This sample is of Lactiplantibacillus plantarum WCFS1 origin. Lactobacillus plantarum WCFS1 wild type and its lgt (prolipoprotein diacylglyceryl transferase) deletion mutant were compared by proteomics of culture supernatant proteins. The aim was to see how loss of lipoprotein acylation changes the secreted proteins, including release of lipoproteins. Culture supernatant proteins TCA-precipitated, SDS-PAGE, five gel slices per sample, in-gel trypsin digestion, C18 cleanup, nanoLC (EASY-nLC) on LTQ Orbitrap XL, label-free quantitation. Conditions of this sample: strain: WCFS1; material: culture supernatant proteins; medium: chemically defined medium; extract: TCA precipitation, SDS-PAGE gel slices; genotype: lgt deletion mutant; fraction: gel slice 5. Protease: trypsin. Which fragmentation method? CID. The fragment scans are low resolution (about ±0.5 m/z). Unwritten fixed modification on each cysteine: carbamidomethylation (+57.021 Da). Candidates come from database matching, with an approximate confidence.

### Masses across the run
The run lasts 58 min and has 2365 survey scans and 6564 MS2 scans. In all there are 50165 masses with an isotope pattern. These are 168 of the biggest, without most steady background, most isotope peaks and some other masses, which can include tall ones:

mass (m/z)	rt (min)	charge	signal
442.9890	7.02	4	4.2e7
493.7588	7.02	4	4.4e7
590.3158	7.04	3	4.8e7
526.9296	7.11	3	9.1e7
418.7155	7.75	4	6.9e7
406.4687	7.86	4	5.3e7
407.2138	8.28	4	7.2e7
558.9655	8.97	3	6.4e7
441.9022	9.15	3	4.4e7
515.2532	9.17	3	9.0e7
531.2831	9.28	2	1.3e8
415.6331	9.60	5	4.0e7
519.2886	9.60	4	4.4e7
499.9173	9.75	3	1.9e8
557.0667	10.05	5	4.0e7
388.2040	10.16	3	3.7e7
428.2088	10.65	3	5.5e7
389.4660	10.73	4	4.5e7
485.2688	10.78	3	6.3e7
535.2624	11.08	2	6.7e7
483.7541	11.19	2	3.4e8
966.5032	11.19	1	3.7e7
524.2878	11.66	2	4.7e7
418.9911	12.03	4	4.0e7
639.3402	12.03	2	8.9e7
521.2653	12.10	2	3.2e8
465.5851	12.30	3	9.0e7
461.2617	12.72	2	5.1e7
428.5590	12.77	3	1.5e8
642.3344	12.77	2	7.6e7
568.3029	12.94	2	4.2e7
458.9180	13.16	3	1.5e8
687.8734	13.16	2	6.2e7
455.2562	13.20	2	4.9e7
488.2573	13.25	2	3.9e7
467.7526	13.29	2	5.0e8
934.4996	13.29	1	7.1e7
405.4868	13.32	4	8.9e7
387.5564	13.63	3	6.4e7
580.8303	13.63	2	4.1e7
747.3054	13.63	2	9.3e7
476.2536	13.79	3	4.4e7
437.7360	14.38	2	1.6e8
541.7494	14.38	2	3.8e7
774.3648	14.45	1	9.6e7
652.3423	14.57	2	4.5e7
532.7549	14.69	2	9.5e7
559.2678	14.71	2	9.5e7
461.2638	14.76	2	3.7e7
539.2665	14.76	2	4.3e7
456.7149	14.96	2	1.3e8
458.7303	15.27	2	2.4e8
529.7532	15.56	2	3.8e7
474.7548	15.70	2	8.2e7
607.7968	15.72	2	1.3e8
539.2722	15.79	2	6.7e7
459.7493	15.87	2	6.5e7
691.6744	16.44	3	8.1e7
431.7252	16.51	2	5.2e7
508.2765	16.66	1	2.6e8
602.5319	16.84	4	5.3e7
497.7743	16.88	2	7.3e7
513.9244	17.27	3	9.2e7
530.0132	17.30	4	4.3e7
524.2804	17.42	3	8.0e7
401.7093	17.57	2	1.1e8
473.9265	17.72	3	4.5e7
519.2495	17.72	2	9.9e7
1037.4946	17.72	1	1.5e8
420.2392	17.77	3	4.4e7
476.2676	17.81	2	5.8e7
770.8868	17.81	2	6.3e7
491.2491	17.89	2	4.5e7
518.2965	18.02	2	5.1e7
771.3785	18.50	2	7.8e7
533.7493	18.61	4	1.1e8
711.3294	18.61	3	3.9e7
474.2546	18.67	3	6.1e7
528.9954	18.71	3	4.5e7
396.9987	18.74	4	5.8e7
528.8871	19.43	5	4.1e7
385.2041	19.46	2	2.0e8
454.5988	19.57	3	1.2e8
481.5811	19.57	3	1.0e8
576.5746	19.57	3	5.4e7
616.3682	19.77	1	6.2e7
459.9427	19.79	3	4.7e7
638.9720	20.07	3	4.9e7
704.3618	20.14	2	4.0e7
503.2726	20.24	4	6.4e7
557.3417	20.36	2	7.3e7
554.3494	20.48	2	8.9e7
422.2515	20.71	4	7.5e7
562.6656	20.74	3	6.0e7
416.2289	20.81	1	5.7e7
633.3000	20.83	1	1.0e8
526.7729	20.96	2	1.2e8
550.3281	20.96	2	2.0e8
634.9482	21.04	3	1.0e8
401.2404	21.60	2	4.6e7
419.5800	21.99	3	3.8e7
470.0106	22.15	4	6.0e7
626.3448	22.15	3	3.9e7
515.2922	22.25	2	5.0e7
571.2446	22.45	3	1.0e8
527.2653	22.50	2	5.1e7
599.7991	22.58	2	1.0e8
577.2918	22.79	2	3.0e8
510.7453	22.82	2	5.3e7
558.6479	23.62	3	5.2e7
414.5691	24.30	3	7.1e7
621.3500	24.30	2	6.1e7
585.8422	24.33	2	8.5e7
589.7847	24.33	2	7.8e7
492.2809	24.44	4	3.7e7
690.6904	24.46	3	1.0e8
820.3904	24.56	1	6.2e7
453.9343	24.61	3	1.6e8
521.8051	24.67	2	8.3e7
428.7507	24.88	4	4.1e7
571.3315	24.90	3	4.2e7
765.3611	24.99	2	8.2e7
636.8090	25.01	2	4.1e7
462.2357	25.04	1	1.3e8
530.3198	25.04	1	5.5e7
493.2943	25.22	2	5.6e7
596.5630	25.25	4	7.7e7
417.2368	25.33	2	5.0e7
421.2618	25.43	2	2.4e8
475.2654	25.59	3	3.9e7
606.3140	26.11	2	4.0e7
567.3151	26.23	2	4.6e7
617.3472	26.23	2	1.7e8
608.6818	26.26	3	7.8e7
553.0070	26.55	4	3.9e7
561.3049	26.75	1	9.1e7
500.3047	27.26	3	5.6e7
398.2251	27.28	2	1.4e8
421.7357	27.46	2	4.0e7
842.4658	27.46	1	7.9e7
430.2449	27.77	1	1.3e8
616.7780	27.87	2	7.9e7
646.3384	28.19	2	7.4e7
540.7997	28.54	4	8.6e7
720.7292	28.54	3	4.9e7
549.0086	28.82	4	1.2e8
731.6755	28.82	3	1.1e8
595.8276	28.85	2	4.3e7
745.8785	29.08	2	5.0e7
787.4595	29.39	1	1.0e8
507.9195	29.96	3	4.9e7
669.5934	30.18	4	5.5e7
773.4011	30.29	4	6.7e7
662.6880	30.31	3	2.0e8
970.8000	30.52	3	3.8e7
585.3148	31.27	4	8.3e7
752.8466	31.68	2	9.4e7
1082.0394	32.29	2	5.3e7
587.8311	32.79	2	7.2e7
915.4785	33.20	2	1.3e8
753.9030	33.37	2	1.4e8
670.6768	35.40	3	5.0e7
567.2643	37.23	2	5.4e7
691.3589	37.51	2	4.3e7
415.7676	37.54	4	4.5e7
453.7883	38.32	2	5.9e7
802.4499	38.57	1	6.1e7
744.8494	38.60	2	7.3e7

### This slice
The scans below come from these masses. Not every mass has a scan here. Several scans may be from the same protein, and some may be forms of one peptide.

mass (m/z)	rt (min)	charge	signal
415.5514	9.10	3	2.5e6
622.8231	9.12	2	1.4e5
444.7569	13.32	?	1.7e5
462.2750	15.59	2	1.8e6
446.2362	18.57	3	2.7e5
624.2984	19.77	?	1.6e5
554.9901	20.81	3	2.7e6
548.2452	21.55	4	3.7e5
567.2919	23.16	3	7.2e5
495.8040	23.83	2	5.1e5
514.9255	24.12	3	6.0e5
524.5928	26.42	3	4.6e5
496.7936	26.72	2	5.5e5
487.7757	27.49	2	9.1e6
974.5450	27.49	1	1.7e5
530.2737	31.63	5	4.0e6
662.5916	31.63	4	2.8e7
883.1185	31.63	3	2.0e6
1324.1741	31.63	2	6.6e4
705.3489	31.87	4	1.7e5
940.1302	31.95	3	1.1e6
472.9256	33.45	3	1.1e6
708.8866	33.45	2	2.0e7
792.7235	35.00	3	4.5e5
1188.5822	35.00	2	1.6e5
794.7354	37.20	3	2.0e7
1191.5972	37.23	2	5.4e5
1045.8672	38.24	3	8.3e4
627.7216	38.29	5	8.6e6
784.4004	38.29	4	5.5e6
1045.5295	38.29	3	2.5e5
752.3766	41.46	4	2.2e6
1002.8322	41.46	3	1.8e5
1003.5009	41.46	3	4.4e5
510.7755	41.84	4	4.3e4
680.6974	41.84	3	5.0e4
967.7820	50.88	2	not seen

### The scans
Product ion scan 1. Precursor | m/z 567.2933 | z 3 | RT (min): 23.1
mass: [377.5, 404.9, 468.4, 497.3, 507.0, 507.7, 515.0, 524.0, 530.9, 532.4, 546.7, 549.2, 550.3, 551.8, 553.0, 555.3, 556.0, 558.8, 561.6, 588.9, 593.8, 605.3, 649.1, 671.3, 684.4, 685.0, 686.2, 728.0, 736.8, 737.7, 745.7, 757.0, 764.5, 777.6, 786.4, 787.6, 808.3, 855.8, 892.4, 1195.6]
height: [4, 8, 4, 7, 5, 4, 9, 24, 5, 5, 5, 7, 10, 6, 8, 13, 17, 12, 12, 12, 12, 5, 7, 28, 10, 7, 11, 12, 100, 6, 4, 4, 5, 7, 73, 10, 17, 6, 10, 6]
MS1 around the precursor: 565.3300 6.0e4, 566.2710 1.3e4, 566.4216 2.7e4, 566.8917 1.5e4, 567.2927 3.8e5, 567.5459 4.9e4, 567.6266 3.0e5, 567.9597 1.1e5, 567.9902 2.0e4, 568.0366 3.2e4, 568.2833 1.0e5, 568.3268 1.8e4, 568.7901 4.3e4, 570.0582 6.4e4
Peak assignments: 524.0 = y4; 671.3 = y5 +F; 808.3 = y6 +H; 404.9 = y6^2; 550.3 = y8^2 +YQ; 593.8 = y9^2 +S; 686.2 = y11^2 +GQ; 736.8 = y12^2 +T; 786.4 = y13^2 +V; 764.5 = b7; 892.4 = b8 +Q; 515.0 = b9^2 +H; 588.9 = b10^2 +F; 728.0 = y12-H2O^2; 497.3 = b5-NH3; 561.6 = precursor-H2O^3
Possible sequences:
#1 KVTGQSYQHFFTTR: 99%
From: Serine-type D-Ala-D-Ala carboxypeptidase (pbpX2, F9UPY0)

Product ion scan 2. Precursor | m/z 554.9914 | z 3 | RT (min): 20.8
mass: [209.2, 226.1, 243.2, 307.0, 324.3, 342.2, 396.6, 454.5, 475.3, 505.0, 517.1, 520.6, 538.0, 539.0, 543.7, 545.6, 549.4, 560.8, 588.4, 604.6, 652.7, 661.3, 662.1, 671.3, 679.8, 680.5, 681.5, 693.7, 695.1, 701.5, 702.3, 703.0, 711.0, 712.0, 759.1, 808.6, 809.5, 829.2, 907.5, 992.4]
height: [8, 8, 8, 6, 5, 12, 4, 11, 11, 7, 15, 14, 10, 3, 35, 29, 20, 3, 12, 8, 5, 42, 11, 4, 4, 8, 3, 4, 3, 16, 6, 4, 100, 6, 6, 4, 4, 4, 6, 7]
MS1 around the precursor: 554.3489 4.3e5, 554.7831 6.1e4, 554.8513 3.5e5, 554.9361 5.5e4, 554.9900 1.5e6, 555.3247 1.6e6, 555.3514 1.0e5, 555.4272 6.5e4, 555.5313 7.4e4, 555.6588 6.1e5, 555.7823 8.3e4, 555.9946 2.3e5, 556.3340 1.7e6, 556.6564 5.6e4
Peak assignments: 475.3 = y4; 588.4 = y5 +L; 701.5 = y6 +I; 604.6 = y10^2; 661.3 = y11^2 +N; 711.0 = y12^2 +V; 517.1 = y13^3 +K; 243.2 = b2 +NK; 342.2 = b3 +V; 671.3 = b6 +NSK; 695.1 = b12^2; 759.1 = b13^2 +Q; 226.1 = b2-NH3; 324.3 = b3-H2O; 549.4 = precursor-H2O^3
Possible sequences:
#1 NKVNSKYQILSIQK: 99%
From: Serine-type D-Ala-D-Ala carboxypeptidase (pbpX2, F9UPY0)

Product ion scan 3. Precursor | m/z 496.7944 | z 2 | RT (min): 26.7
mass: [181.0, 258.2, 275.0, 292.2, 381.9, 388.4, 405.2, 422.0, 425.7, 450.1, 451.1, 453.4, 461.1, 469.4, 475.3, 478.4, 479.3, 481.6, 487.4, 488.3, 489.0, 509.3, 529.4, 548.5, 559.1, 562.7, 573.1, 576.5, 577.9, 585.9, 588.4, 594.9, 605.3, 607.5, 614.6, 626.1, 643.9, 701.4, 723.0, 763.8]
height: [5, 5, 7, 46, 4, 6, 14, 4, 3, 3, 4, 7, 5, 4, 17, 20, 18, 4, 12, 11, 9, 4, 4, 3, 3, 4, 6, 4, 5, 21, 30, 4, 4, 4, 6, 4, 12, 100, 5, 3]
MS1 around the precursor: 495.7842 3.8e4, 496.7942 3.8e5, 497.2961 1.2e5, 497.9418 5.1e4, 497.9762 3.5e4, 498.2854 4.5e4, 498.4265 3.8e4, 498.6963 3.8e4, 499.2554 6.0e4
Compared with scan 2, this peptide measures about 670.38 Da lighter. The peaks in common include scan 2's y4, y5 and y6.
Peak assignments: 388.4 = y3 +IQK; 475.3 = y4 +S; 588.4 = y5 +L; 701.4 = y6 +I; 292.2 = b2 +YQ; 405.2 = b3 +I; 605.3 = b5 +LS; 258.2 = y2-NH3
Possible sequences:
#1 YQILSIQK: 99%
From: Serine-type D-Ala-D-Ala carboxypeptidase (pbpX2, F9UPY0)

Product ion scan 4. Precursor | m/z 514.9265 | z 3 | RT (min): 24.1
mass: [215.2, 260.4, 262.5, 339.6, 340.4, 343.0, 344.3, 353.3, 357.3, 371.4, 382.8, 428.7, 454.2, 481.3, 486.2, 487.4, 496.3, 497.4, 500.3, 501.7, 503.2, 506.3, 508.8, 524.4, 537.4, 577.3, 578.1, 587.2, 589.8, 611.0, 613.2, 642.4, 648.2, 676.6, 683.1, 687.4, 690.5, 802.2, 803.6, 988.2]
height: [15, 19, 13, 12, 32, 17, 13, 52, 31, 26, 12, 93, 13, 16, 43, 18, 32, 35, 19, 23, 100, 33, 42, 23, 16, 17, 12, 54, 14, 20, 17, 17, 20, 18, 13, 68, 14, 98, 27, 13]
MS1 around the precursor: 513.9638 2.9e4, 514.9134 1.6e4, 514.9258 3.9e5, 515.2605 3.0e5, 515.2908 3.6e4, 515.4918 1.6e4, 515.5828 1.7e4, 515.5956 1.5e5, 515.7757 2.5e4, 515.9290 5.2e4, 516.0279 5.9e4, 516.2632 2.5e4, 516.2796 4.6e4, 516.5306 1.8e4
Peak assignments: 524.4 = y4; 687.4 = y5 +Y; 802.2 = y6 +D; 454.2 = b4; 371.4 = b6^2 +TW; 428.7 = b7^2 +D; 648.2 = b10^2 +YYI; 344.3 = y3-NH3 or y5^2
Possible sequences:
#1 HKTSTWDYYITK: 99%
From: Adherence protein, chitin-binding domain (lp_1697, F9UP60)

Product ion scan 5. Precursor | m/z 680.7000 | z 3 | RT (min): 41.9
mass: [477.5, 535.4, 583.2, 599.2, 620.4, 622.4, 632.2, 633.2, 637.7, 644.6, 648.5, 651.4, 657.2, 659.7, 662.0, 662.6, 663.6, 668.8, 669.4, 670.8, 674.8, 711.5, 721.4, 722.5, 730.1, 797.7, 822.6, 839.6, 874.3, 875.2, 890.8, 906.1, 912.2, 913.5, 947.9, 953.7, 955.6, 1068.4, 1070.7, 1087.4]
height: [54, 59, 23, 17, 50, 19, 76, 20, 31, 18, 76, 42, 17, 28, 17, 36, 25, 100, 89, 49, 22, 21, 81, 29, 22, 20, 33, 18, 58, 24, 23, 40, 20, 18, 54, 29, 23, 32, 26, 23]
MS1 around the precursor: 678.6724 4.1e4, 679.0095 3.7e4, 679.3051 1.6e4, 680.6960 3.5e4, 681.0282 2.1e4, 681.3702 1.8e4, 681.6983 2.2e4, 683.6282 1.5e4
Peak assignments: 620.4 = y5; 721.4 = y6 +T; 822.6 = y7 +T; 953.7 = y8 +M; 477.5 = y8^2; 1068.4 = y9 +D; 657.2 = y11^2 +ML; 906.1 = y15^2; 1087.4 = b9; 890.8 = b15^2; 947.9 = b16^2 +L; 674.8 = precursor-H2O^3; 722.5 = y6 iso1
Possible sequences:
#1 QTTLRQMLDMTTGFRLK: 99%
From: Serine-type D-Ala-D-Ala carboxypeptidase (pbpX2, F9UPY0)

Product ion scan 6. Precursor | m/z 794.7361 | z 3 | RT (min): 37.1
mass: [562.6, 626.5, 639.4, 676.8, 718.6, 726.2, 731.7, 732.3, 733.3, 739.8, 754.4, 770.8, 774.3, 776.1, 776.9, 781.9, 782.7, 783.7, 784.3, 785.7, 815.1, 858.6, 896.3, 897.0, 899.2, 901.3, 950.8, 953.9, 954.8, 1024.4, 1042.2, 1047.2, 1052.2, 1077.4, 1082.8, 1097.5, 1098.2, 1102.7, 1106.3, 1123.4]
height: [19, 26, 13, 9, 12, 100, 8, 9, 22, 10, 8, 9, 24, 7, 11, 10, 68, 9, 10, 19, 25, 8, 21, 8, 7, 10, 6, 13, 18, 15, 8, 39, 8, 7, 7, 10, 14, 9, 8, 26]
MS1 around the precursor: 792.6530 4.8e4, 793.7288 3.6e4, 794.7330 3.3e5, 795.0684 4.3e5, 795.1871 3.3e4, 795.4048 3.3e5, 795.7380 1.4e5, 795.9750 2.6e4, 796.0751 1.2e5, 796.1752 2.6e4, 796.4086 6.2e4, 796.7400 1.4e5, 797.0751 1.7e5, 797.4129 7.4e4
Peak assignments: 639.4 = y6; 1123.4 = y10; 562.6 = y10^2; 626.5 = y11^2 +K; 676.8 = y12^2 +T; 733.3 = y13^2 +I; 815.1 = y14^2 +Y; 897.0 = y15^2 +Y; 953.9 = y16^2 +D; 1047.2 = y17^2 +W; 1097.5 = y18^2 +T; 732.3 = y18^3; 754.4 = b6; 899.2 = b7-H2O; 726.2 = y18-H2O^3 or a6
Possible sequences:
#1 TSTWDYYITKPSWNPNAPLK: 99%
From: Adherence protein, chitin-binding domain (lp_1697, F9UP60)

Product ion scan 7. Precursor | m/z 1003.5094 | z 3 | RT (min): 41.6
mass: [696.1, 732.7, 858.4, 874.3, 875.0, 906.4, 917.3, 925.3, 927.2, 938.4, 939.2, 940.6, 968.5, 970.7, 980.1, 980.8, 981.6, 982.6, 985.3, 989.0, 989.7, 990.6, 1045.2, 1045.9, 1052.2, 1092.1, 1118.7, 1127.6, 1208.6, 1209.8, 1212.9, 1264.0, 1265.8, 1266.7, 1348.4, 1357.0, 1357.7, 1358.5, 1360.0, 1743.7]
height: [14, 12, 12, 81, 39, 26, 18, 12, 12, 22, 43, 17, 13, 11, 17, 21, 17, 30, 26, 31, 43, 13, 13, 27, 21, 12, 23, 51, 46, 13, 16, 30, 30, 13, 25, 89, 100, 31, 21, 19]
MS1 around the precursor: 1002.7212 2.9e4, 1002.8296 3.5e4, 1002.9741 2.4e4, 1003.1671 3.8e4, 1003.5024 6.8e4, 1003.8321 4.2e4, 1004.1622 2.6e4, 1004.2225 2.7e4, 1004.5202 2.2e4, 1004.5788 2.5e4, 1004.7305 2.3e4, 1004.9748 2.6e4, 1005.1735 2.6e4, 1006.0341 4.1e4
Peak assignments: 875.0 = y15^2; 939.2 = y16^2 +K; 989.7 = y17^2 +T; 1045.9 = y18^2 +I; 1127.6 = y19^2 +Y; 1360.0 = y22^2 +WDY; 940.6 = y23^3 +T; 917.3 = b7; 1743.7 = b14; 1357.7 = b23^2; 1118.7 = y19-H2O^2 or b19^2
Possible sequences:
#1 TSTWDYYITKPSWNPN[+0.9840]APLKFSDFK via the M+1 peak: 40%
#2 TSTWDYYITKPSWN[+0.9840]PNAPLKFSDFK via the M+1 peak: 30%
#3 TSTWDYYITKPSWNPNAPLKFSDFK via the M+2 peak: 25%
From: Adherence protein, chitin-binding domain (lp_1697, F9UP60)

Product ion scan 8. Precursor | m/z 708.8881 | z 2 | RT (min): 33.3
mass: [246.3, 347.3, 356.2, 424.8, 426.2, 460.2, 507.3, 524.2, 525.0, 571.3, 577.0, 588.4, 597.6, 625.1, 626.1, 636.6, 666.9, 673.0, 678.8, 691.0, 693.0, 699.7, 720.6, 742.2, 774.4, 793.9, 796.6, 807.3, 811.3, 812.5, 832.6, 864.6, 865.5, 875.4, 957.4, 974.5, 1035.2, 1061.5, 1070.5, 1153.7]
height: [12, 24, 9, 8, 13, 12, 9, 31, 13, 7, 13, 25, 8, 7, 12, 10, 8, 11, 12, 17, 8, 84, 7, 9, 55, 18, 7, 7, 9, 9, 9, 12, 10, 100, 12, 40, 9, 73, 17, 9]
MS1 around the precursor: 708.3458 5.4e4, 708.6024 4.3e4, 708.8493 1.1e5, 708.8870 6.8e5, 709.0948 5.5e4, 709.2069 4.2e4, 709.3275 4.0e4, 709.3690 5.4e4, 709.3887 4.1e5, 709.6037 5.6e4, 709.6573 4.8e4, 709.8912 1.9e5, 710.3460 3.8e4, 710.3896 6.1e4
Peak assignments: 347.3 = y3 +TAR; 460.2 = y4 +L; 588.4 = y5 +Q; 774.4 = y6 +W; 875.4 = y7 +T; 974.5 = y8 +V; 1061.5 = y9 +S; 356.2 = b4; 957.4 = b9; 1070.5 = b10 +L; 571.3 = y5-NH3; 426.2 = b5-NH3; 524.2 = b6-H2O; 811.3 = b8-H2O; 812.5 = b8-NH3; 699.7 = precursor-H2O^2; 525.0 = b6-H2O iso1
Possible sequences:
#1 AGNLSVTWQLTAR: 99%
From: Adherence protein, chitin-binding domain (lp_1697, F9UP60)

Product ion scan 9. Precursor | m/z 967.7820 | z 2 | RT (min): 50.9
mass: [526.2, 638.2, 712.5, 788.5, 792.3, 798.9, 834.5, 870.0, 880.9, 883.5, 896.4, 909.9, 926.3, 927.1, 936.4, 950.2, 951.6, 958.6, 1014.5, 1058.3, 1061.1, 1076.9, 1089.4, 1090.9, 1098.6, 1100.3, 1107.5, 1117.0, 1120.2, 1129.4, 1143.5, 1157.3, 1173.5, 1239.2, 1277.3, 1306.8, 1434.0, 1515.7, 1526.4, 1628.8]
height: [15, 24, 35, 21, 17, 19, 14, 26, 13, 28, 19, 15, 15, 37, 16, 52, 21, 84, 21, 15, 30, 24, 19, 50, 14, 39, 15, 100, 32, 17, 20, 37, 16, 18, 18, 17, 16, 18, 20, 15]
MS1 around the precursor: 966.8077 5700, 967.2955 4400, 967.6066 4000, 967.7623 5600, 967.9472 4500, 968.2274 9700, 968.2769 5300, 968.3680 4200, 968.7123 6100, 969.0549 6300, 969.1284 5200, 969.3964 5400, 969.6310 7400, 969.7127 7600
Peak assignments: none
Possible sequences: no peptide assigned

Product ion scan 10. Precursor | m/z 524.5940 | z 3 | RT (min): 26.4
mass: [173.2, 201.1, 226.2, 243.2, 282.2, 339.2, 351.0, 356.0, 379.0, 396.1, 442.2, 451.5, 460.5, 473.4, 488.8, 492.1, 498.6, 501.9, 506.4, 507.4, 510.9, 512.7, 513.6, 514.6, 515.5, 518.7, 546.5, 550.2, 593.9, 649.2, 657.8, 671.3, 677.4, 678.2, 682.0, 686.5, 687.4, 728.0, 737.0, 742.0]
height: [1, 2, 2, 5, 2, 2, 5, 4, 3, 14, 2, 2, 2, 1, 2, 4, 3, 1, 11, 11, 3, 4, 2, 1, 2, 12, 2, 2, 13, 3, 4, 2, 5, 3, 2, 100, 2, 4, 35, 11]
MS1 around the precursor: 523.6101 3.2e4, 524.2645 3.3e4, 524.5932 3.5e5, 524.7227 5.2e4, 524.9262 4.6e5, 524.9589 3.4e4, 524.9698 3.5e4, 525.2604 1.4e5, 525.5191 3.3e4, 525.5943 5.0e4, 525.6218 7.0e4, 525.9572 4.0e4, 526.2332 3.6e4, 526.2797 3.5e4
Compared with scan 1, this peptide measures about 128.10 Da lighter. Shared peaks include that scan's y5, y8^2, y9^2, y11^2 and y12^2.
Peak assignments: 671.3 = y5; 550.2 = y8^2 +YQH; 593.9 = y9^2 +S; 657.8 = y10^2 +Q; 686.5 = y11^2 +G; 737.0 = y12^2 +T; 201.1 = b2 +VT; 506.4 = y4-H2O; 507.4 = y4-NH3; 518.7 = precursor-H2O^3
Possible sequences:
#1 VTGQSYQHFFTTR: 99%
From: Serine-type D-Ala-D-Ala carboxypeptidase (pbpX2, F9UPY0)

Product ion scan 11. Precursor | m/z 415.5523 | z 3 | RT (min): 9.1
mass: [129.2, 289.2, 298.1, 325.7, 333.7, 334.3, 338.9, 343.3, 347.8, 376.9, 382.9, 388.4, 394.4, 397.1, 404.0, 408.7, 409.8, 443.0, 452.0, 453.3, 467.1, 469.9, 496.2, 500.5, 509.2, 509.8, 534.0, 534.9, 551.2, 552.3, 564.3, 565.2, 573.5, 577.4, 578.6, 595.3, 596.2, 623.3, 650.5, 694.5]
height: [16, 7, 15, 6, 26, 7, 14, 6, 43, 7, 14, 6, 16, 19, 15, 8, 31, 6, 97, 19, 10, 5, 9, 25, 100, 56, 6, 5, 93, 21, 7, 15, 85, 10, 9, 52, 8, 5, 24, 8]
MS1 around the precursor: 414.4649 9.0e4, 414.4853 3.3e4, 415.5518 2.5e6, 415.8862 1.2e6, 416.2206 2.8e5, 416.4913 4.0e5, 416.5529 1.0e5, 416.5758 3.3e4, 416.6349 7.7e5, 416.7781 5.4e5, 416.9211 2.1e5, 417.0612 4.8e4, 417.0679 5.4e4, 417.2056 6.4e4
Peak assignments: 289.2 = y2 +NR; 551.2 = y4 +VY; 650.5 = y5 +V; 325.7 = y5^2; 394.4 = y6^2 +H; 509.2 = y8^2 +DD; 573.5 = y9^2 +K; 343.3 = b3 +VKD; 595.3 = b5 +DH; 298.1 = b5^2; 694.5 = b6 +V; 347.8 = b6^2; 397.1 = b7^2 +V; 564.3 = y9-H2O^2; 338.9 = b6-H2O^2; 388.4 = b7-H2O^2; 469.9 = b8-H2O^2; 452.0 = y3 or y7^2; 409.8 = precursor-H2O^3; 552.3 = y4 iso1; 596.2 = b5 iso1
Possible sequences:
#1 VKDDHVVYNR: 99%
From: Serine-type D-Ala-D-Ala carboxypeptidase (pbpX2, F9UPY0)

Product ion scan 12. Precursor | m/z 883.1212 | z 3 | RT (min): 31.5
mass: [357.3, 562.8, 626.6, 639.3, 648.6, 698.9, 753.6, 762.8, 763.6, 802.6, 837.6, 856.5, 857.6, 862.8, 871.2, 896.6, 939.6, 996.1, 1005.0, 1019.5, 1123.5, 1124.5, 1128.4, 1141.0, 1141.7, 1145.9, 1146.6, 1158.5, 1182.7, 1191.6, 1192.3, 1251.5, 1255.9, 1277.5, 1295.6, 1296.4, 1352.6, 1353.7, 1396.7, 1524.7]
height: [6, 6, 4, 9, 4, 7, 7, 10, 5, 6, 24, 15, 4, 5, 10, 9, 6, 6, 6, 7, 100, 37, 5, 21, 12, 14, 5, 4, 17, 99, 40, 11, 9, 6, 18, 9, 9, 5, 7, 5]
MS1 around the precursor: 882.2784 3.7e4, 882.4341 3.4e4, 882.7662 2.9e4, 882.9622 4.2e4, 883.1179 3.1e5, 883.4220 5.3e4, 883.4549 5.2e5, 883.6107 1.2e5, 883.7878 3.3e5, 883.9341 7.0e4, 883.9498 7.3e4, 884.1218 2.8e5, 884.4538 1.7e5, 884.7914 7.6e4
Relative to scan 6, the neutral mass is about 265.16 Da heavier. Shared peaks include scan 6's y6, y10 and y15^2. Shifted by that mass: that scan's b6 to 1019.5 (b8 here).
Peak assignments: 357.3 = y3 +PLK; 639.3 = y6 +PNA; 753.6 = y7 +N; 939.6 = y8 +W; 1123.5 = y10 +PS; 1352.6 = y12 +TK; 896.6 = y15^2 +YYI; 1141.0 = y19^2; 1191.6 = y20^2 +T; 1255.9 = y21^2 +K; 837.6 = y21^3; 856.5 = b7; 1019.5 = b8 +Y; 1295.6 = b10 +YI; 648.6 = b10^2; 1396.7 = b11 +T; 698.9 = b11^2; 1524.7 = b12 +K; 762.8 = b12^2; 1005.0 = b16^2; 1145.9 = b19^2 +PNA; 1277.5 = b10-H2O; 802.6 = b13-H2O^2; 996.1 = b16-H2O^2; 1182.7 = b9 or y20-H2O^2; 1251.5 = y11 or b21^2; 857.6 = b7 iso1; 1124.5 = y10 iso1; 1296.4 = b10 iso1; 1353.7 = y12 iso1
Possible sequences:
#1 HKTSTWDYYITKPSWNPNAPLK: 99%
From: Adherence protein, chitin-binding domain (lp_1697, F9UP60)

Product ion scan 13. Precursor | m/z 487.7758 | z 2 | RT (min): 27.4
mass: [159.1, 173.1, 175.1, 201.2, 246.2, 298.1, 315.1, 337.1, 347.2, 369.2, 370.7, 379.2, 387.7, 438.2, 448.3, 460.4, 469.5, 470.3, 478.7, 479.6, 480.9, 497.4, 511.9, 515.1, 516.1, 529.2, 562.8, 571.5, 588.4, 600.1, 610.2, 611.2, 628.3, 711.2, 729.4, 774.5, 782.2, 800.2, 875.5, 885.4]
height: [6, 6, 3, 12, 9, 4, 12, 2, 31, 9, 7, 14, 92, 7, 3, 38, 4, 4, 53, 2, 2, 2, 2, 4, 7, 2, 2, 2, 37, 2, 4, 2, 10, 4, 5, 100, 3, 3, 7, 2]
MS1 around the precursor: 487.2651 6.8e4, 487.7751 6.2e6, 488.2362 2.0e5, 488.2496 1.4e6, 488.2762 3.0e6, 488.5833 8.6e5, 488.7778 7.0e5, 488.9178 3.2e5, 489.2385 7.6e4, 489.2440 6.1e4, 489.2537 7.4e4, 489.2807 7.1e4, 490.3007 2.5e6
Compared with scan 8, this peptide measures about 442.22 Da lighter. Shared peaks include that scan's y3, y4, y5, y6 and y7. Shifted by that mass: scan 8's b10 to 628.3 (b5 here).
Peak assignments: 175.1 = y1 +R; 246.2 = y2 +A; 347.2 = y3 +T; 460.4 = y4 +L; 588.4 = y5 +Q; 774.5 = y6 +W; 387.7 = y6^2; 875.5 = y7 +T; 438.2 = y7^2; 201.2 = b2 +VT; 628.3 = b5 +WQL; 729.4 = b6 +T; 369.2 = b3-H2O; 497.4 = b4-H2O; 173.1 = a2; 379.2 = y6-H2O^2 or y6-NH3^2; 478.7 = precursor-H2O^2; 159.1 = W immonium
Possible sequences:
#1 VTWQLTAR: 99%
From: Adherence protein, chitin-binding domain (lp_1697, F9UP60)

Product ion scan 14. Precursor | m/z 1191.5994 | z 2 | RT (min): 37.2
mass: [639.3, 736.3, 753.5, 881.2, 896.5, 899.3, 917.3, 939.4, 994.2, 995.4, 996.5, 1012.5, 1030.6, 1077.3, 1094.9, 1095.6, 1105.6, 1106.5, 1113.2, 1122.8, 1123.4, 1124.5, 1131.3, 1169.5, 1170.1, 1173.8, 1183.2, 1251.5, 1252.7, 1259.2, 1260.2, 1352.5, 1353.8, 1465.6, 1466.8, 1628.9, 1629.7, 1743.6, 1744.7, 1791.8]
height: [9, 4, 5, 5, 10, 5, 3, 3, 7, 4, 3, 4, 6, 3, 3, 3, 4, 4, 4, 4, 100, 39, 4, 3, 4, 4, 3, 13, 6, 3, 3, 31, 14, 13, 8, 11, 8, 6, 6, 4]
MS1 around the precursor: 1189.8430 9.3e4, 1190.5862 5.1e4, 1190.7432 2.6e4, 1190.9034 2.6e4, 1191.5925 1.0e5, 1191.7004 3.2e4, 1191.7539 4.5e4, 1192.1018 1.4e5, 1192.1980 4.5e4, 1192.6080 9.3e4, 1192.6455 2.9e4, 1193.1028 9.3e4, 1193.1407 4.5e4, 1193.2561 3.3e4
The same neutral mass as scan 6, at another charge and at about the same time. The peaks in common include scan 6's y6, y10 and y15^2.
Peak assignments: 639.3 = y6; 753.5 = y7 +N; 939.4 = y8 +W; 1123.4 = y10 +PS; 1251.5 = y11 +K; 1352.5 = y12 +T; 1465.6 = y13 +I; 1628.9 = y14 +Y; 1791.8 = y15 +Y; 896.5 = y15^2; 917.3 = b7; 1131.3 = b9 +IT; 1743.6 = b14; 1105.6 = y10-H2O; 899.3 = b7-H2O; 1012.5 = b8-H2O; 1113.2 = b9-H2O; 1124.5 = y10 iso1; 1252.7 = y11 iso1; 1466.8 = y13 iso1; 1744.7 = b14 iso1
Possible sequences:
#1 TSTWDYYITKPSWNPNAPLK: 90%
From: Adherence protein, chitin-binding domain (lp_1697, F9UP60)

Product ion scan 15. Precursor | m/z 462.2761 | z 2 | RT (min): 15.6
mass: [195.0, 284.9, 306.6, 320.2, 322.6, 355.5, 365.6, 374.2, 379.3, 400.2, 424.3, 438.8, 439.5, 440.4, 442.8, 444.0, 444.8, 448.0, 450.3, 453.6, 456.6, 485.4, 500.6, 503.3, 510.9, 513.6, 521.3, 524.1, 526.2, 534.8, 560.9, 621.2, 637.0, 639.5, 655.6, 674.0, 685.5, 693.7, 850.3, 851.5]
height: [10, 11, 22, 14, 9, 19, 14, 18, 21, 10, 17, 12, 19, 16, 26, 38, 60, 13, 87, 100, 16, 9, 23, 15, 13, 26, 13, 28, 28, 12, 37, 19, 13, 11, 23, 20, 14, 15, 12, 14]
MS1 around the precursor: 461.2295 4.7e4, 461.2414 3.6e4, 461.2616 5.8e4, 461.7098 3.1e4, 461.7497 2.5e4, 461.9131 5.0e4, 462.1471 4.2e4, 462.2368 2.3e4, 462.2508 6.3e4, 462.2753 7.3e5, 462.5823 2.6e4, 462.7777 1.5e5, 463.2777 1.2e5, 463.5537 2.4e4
Peak assignments: 526.2 = y4; 639.5 = y5 +I; 320.2 = y5^2; 453.6 = precursor-H2O^2
Possible sequences:
#1 NVAILHTR: 90%
From: Serine-type D-Ala-D-Ala carboxypeptidase (pbpX2, F9UPY0)

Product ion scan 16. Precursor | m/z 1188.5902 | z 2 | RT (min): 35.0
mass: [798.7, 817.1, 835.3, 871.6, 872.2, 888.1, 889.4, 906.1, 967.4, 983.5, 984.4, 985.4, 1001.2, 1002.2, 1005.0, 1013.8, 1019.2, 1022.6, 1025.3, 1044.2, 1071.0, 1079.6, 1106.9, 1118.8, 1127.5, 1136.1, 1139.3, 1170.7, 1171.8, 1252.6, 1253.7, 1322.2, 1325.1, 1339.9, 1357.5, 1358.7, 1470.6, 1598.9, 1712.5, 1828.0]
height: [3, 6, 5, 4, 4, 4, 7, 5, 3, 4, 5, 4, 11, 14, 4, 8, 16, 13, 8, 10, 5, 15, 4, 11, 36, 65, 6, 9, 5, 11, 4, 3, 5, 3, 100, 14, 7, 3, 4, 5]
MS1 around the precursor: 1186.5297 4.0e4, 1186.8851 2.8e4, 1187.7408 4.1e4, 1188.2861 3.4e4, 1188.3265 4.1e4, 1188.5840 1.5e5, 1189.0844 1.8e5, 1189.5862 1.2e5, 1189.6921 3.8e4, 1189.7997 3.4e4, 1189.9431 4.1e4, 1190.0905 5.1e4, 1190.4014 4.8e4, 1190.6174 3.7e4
Peak assignments: 1357.5 = y12; 1470.6 = y13 +I; 835.3 = b8; 1019.2 = b10 +AI; 1022.6 = b19^2; 1079.6 = b20^2 +N; 1136.1 = b21^2 +I; 817.1 = b8-H2O; 888.1 = b9-H2O; 889.4 = b9-NH3; 1001.2 = b10-H2O; 1002.2 = b10-NH3; 1044.2 = y19-H2O^2 or y9; 1358.7 = y12 iso1
Possible sequences:
#1 IASYNDNGAIPSEFVTHQVNIS: 99%
From: Adherence protein, chitin-binding domain (lp_1697, F9UP60)

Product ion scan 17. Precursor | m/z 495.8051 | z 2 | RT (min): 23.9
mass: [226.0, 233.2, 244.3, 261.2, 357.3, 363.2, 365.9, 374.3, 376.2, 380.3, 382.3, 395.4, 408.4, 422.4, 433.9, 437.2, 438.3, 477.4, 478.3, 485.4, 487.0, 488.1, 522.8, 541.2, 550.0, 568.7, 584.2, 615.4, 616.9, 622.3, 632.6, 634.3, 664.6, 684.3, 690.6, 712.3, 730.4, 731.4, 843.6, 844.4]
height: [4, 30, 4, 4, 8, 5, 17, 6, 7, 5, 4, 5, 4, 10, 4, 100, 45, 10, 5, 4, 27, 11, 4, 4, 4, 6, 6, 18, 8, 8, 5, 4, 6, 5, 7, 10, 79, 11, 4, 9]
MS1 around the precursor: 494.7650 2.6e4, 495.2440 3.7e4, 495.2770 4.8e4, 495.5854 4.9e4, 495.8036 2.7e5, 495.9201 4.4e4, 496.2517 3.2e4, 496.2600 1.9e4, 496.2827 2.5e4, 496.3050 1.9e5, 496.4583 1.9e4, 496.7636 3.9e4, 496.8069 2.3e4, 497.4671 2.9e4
Peak assignments: 374.3 = y3 +NLK; 615.4 = y5 +KL; 730.4 = y6 +D; 365.9 = y6^2; 843.6 = y7 +I; 422.4 = y7^2; 261.2 = b2 +FI; 376.2 = b3 +D; 844.4 = b7; 712.3 = y6-H2O; 233.2 = a2; 487.0 = precursor-H2O^2
Possible sequences:
#1 FIDKLNLK: 99%
From: Serine-type D-Ala-D-Ala carboxypeptidase (pbpX2, F9UPY0)

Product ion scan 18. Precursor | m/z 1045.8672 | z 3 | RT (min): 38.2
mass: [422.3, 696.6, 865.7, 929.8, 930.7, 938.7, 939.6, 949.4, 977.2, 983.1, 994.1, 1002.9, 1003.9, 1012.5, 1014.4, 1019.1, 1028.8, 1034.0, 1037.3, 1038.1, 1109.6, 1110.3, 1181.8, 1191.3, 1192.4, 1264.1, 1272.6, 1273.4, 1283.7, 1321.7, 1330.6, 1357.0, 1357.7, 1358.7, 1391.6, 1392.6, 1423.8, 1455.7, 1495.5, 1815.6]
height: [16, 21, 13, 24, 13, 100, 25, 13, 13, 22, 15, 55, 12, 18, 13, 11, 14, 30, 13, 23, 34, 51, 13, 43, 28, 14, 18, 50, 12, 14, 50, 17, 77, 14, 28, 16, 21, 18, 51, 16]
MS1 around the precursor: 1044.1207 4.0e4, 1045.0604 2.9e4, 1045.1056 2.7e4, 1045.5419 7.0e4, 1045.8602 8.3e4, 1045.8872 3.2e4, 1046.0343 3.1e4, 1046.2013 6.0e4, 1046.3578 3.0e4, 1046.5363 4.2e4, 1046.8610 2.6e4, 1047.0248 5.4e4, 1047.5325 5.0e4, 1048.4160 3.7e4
Peak assignments: 422.3 = y3 +FKK; 1012.5 = y8; 1109.6 = y9 +P; 1391.6 = y12 +PNA; 696.6 = y12^2; 938.7 = y16^2; 1002.9 = y17^2 +K; 1110.3 = y19^2 +IT; 1191.3 = y20^2 +Y; 1273.4 = y21^2 +Y; 1330.6 = y22^2 +D; 1423.8 = y23^2 +W; 983.1 = y24^3 +T; 1014.4 = b17^2; 1357.7 = b23^2; 1495.5 = b25^2 +FK; 994.1 = y17-H2O^2; 1264.1 = y21-H2O^2; 1321.7 = y22-H2O^2; 1392.6 = y12 iso1
Possible sequences:
#1 TSTWDYYITKPSWN[+0.9840]PNAPLKFSDFKK: 50%
#2 TSTWDYYITKPSWNPN[+0.9840]APLKFSDFKK: 40%
From: Adherence protein, chitin-binding domain (lp_1697, F9UP60)

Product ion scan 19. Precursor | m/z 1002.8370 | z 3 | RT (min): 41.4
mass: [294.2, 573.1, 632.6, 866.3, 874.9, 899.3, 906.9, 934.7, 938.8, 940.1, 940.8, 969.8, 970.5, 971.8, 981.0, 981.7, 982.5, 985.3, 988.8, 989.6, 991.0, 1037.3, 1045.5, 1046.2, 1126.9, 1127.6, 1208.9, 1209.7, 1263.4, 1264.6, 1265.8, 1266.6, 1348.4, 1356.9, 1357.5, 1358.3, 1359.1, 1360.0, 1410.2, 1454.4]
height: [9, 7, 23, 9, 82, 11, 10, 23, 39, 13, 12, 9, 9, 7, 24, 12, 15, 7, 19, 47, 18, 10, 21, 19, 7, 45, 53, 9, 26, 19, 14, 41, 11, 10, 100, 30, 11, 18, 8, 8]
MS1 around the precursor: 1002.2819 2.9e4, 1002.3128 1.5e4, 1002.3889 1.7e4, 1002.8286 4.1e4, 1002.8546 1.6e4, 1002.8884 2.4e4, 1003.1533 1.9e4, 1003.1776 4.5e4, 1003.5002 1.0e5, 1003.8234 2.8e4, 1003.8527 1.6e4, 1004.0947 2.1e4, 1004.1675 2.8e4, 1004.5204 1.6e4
Relative to scan 6, the neutral mass is about 624.30 Da heavier. Shifted by that mass, divided by the ion's charge: that scan's y10^2 to 874.9 (y15^2 here), y11^2 to 938.8 (y16^2 here), y12^2 to 988.8 (y17^2 here), y13^2 to 1045.5 (y18^2 here), y14^2 to 1126.9 (y19^2 here).
Peak assignments: 294.2 = y2 +FK; 981.7 = y8; 632.6 = y11^2 +PNA; 874.9 = y15^2; 938.8 = y16^2 +K; 988.8 = y17^2 +T; 1045.5 = y18^2 +I; 1126.9 = y19^2 +Y; 1208.9 = y20^2 +Y; 1266.6 = y21^2 +D; 1359.1 = y22^2 +W; 906.9 = y22^3; 1410.2 = y23^2 +T; 1357.5 = b23^2; 573.1 = b5-H2O; 1348.4 = b23-H2O^2
Possible sequences:
#1 TSTWDYYITKPSWNPNAPLKFSDFK: 99%
From: Adherence protein, chitin-binding domain (lp_1697, F9UP60)

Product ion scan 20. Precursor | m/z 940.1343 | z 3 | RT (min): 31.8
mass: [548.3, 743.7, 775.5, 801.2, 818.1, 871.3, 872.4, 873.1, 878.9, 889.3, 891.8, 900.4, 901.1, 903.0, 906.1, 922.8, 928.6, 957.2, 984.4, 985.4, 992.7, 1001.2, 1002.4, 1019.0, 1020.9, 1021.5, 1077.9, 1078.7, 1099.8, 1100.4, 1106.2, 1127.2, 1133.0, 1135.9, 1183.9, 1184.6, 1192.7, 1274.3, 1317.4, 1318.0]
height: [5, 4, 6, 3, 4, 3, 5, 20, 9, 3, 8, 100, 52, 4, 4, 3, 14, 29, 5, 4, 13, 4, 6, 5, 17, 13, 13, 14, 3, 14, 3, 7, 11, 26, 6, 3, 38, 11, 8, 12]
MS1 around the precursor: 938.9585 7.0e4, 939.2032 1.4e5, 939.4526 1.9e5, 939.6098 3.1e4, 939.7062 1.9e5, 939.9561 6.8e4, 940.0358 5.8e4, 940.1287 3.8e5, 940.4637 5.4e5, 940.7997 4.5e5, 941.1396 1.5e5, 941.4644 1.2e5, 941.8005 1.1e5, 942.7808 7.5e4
Peak assignments: 548.3 = y5; 775.5 = y7 +NI; 900.4 = y16^2; 957.2 = y17^2 +I; 992.7 = y18^2 +A; 1020.9 = y19^2 +G; 1077.9 = y20^2 +N; 1135.9 = y21^2 +D; 1192.7 = y22^2 +N; 1274.3 = y23^2 +Y; 1318.0 = y24^2 +S; 878.9 = y24^3
Possible sequences:
#1 IASYNDNGAIPSEFVTHQVNISANEK: 90%
From: Adherence protein, chitin-binding domain (lp_1697, F9UP60)

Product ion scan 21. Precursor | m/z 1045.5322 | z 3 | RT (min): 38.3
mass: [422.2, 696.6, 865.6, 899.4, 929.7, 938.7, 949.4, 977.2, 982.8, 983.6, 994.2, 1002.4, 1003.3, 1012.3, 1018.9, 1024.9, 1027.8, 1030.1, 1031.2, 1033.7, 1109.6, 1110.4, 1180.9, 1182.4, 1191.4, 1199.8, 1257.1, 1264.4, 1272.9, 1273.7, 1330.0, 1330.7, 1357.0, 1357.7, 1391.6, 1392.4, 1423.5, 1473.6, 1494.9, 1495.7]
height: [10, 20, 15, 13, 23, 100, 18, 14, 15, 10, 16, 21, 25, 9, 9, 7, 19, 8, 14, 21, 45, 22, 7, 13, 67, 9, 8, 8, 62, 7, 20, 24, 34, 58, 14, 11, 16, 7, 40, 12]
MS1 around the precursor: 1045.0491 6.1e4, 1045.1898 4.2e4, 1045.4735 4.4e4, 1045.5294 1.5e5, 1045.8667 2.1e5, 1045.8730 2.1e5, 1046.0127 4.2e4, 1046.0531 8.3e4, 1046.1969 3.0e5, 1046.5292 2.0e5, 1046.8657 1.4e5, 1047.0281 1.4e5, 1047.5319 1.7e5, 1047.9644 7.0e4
Against scan 19, this peptide measures about 128.09 Da heavier. Shared peaks include that scan's b23^2. Shifted by that mass, divided by the ion's charge: scan 19's y2 to 422.2 (y3 here), y8 to 1109.6 (y9 here), y15^2 to 938.7 (y16^2 here), y19^2 to 1191.4 (y20^2 here), y20^2 to 1272.9 (y21^2 here).
Peak assignments: 422.2 = y3 +FKK; 899.4 = y7; 1109.6 = y9 +PL; 1391.6 = y12 +PNA; 938.7 = y16^2; 1191.4 = y20^2; 1272.9 = y21^2 +Y; 1330.0 = y22^2 +D; 1423.5 = y23^2 +W; 949.4 = y23^3; 1473.6 = y24^2 +T; 982.8 = y24^3; 1357.0 = b23^2; 1494.9 = b25^2 +FK; 929.7 = y16-H2O^2; 1264.4 = y21-NH3^2; 1002.4 = y17^2 or a8; 1012.3 = b8-H2O or y8; 1182.4 = b20^2 or y20-H2O^2; 1110.4 = y9 iso1; 1392.4 = y12 iso1
Possible sequences:
#1 TSTWDYYITKPSWNPNAPLKFSDFKK: 99%
From: Adherence protein, chitin-binding domain (lp_1697, F9UP60)

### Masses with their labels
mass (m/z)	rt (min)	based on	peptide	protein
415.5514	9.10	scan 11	VKDDHVVYNR	pbpX2
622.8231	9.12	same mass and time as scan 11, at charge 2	VKDDHVVYNR	pbpX2
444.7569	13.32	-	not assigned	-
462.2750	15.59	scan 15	NVAILHTR	pbpX2
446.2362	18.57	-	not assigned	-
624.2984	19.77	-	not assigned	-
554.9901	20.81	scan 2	NKVNSKYQILSIQK	pbpX2
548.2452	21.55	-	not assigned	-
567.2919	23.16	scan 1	KVTGQSYQHFFTTR	pbpX2
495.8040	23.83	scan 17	FIDKLNLK	pbpX2
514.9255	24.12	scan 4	HKTSTWDYYITK	Adherence protein, chitin-binding domain (F9UP60)
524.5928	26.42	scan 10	VTGQSYQHFFTTR	pbpX2
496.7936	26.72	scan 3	YQILSIQK	pbpX2
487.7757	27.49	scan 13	VTWQLTAR	Adherence protein, chitin-binding domain (F9UP60)
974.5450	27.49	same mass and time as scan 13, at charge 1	VTWQLTAR	Adherence protein, chitin-binding domain (F9UP60)
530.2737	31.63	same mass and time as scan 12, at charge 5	HKTSTWDYYITKPSWNPNAPLK	Adherence protein, chitin-binding domain (F9UP60)
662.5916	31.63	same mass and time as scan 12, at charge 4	HKTSTWDYYITKPSWNPNAPLK	Adherence protein, chitin-binding domain (F9UP60)
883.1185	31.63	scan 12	HKTSTWDYYITKPSWNPNAPLK	Adherence protein, chitin-binding domain (F9UP60)
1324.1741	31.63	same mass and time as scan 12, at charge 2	HKTSTWDYYITKPSWNPNAPLK	Adherence protein, chitin-binding domain (F9UP60)
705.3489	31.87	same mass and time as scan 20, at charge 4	IASYNDNGAIPSEFVTHQVNISANEK	Adherence protein, chitin-binding domain (F9UP60)
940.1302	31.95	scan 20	IASYNDNGAIPSEFVTHQVNISANEK	Adherence protein, chitin-binding domain (F9UP60)
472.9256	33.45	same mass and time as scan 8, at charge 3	AGNLSVTWQLTAR	Adherence protein, chitin-binding domain (F9UP60)
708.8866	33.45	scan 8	AGNLSVTWQLTAR	Adherence protein, chitin-binding domain (F9UP60)
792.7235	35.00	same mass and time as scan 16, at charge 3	IASYNDNGAIPSEFVTHQVNIS	Adherence protein, chitin-binding domain (F9UP60)
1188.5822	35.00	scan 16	IASYNDNGAIPSEFVTHQVNIS	Adherence protein, chitin-binding domain (F9UP60)
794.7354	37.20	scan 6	TSTWDYYITKPSWNPNAPLK	Adherence protein, chitin-binding domain (F9UP60)
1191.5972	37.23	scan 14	TSTWDYYITKPSWNPNAPLK	Adherence protein, chitin-binding domain (F9UP60)
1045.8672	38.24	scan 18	TSTWDYYITKPSWN[+0.9840]PNAPLKFSDFKK (uncertain)	Adherence protein, chitin-binding domain (F9UP60)
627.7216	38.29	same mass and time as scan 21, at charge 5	TSTWDYYITKPSWNPNAPLKFSDFKK	Adherence protein, chitin-binding domain (F9UP60)
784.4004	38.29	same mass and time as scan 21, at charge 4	TSTWDYYITKPSWNPNAPLKFSDFKK	Adherence protein, chitin-binding domain (F9UP60)
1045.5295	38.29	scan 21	TSTWDYYITKPSWNPNAPLKFSDFKK	Adherence protein, chitin-binding domain (F9UP60)
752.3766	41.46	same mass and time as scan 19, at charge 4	TSTWDYYITKPSWNPNAPLKFSDFK	Adherence protein, chitin-binding domain (F9UP60)
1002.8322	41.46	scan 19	TSTWDYYITKPSWNPNAPLKFSDFK	Adherence protein, chitin-binding domain (F9UP60)
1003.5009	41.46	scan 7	TSTWDYYITKPSWNPN[+0.9840]APLKFSDFK via the M+1 peak (uncertain)	Adherence protein, chitin-binding domain (F9UP60)
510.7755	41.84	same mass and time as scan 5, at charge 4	QTTLRQMLDMTTGFRLK	pbpX2
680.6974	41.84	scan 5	QTTLRQMLDMTTGFRLK	pbpX2
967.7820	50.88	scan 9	not assigned	-

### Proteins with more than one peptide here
- Scans 1, 2, 3, 5, 10, 11, 15 and 17: 8 peptides of Serine-type D-Ala-D-Ala carboxypeptidase (pbpX2, F9UPY0). These scans cover residues 90-99, 112-125, 159-175, 221-242 and 314-321 of its 391 residues.
- Scans 4, 6, 7, 8, 12, 13, 14, 16, 18, 19, 20 and 21: 9 peptides of Adherence protein, chitin-binding domain (lp_1697, F9UP60). These scans cover residues 108-174 of its 201 residues.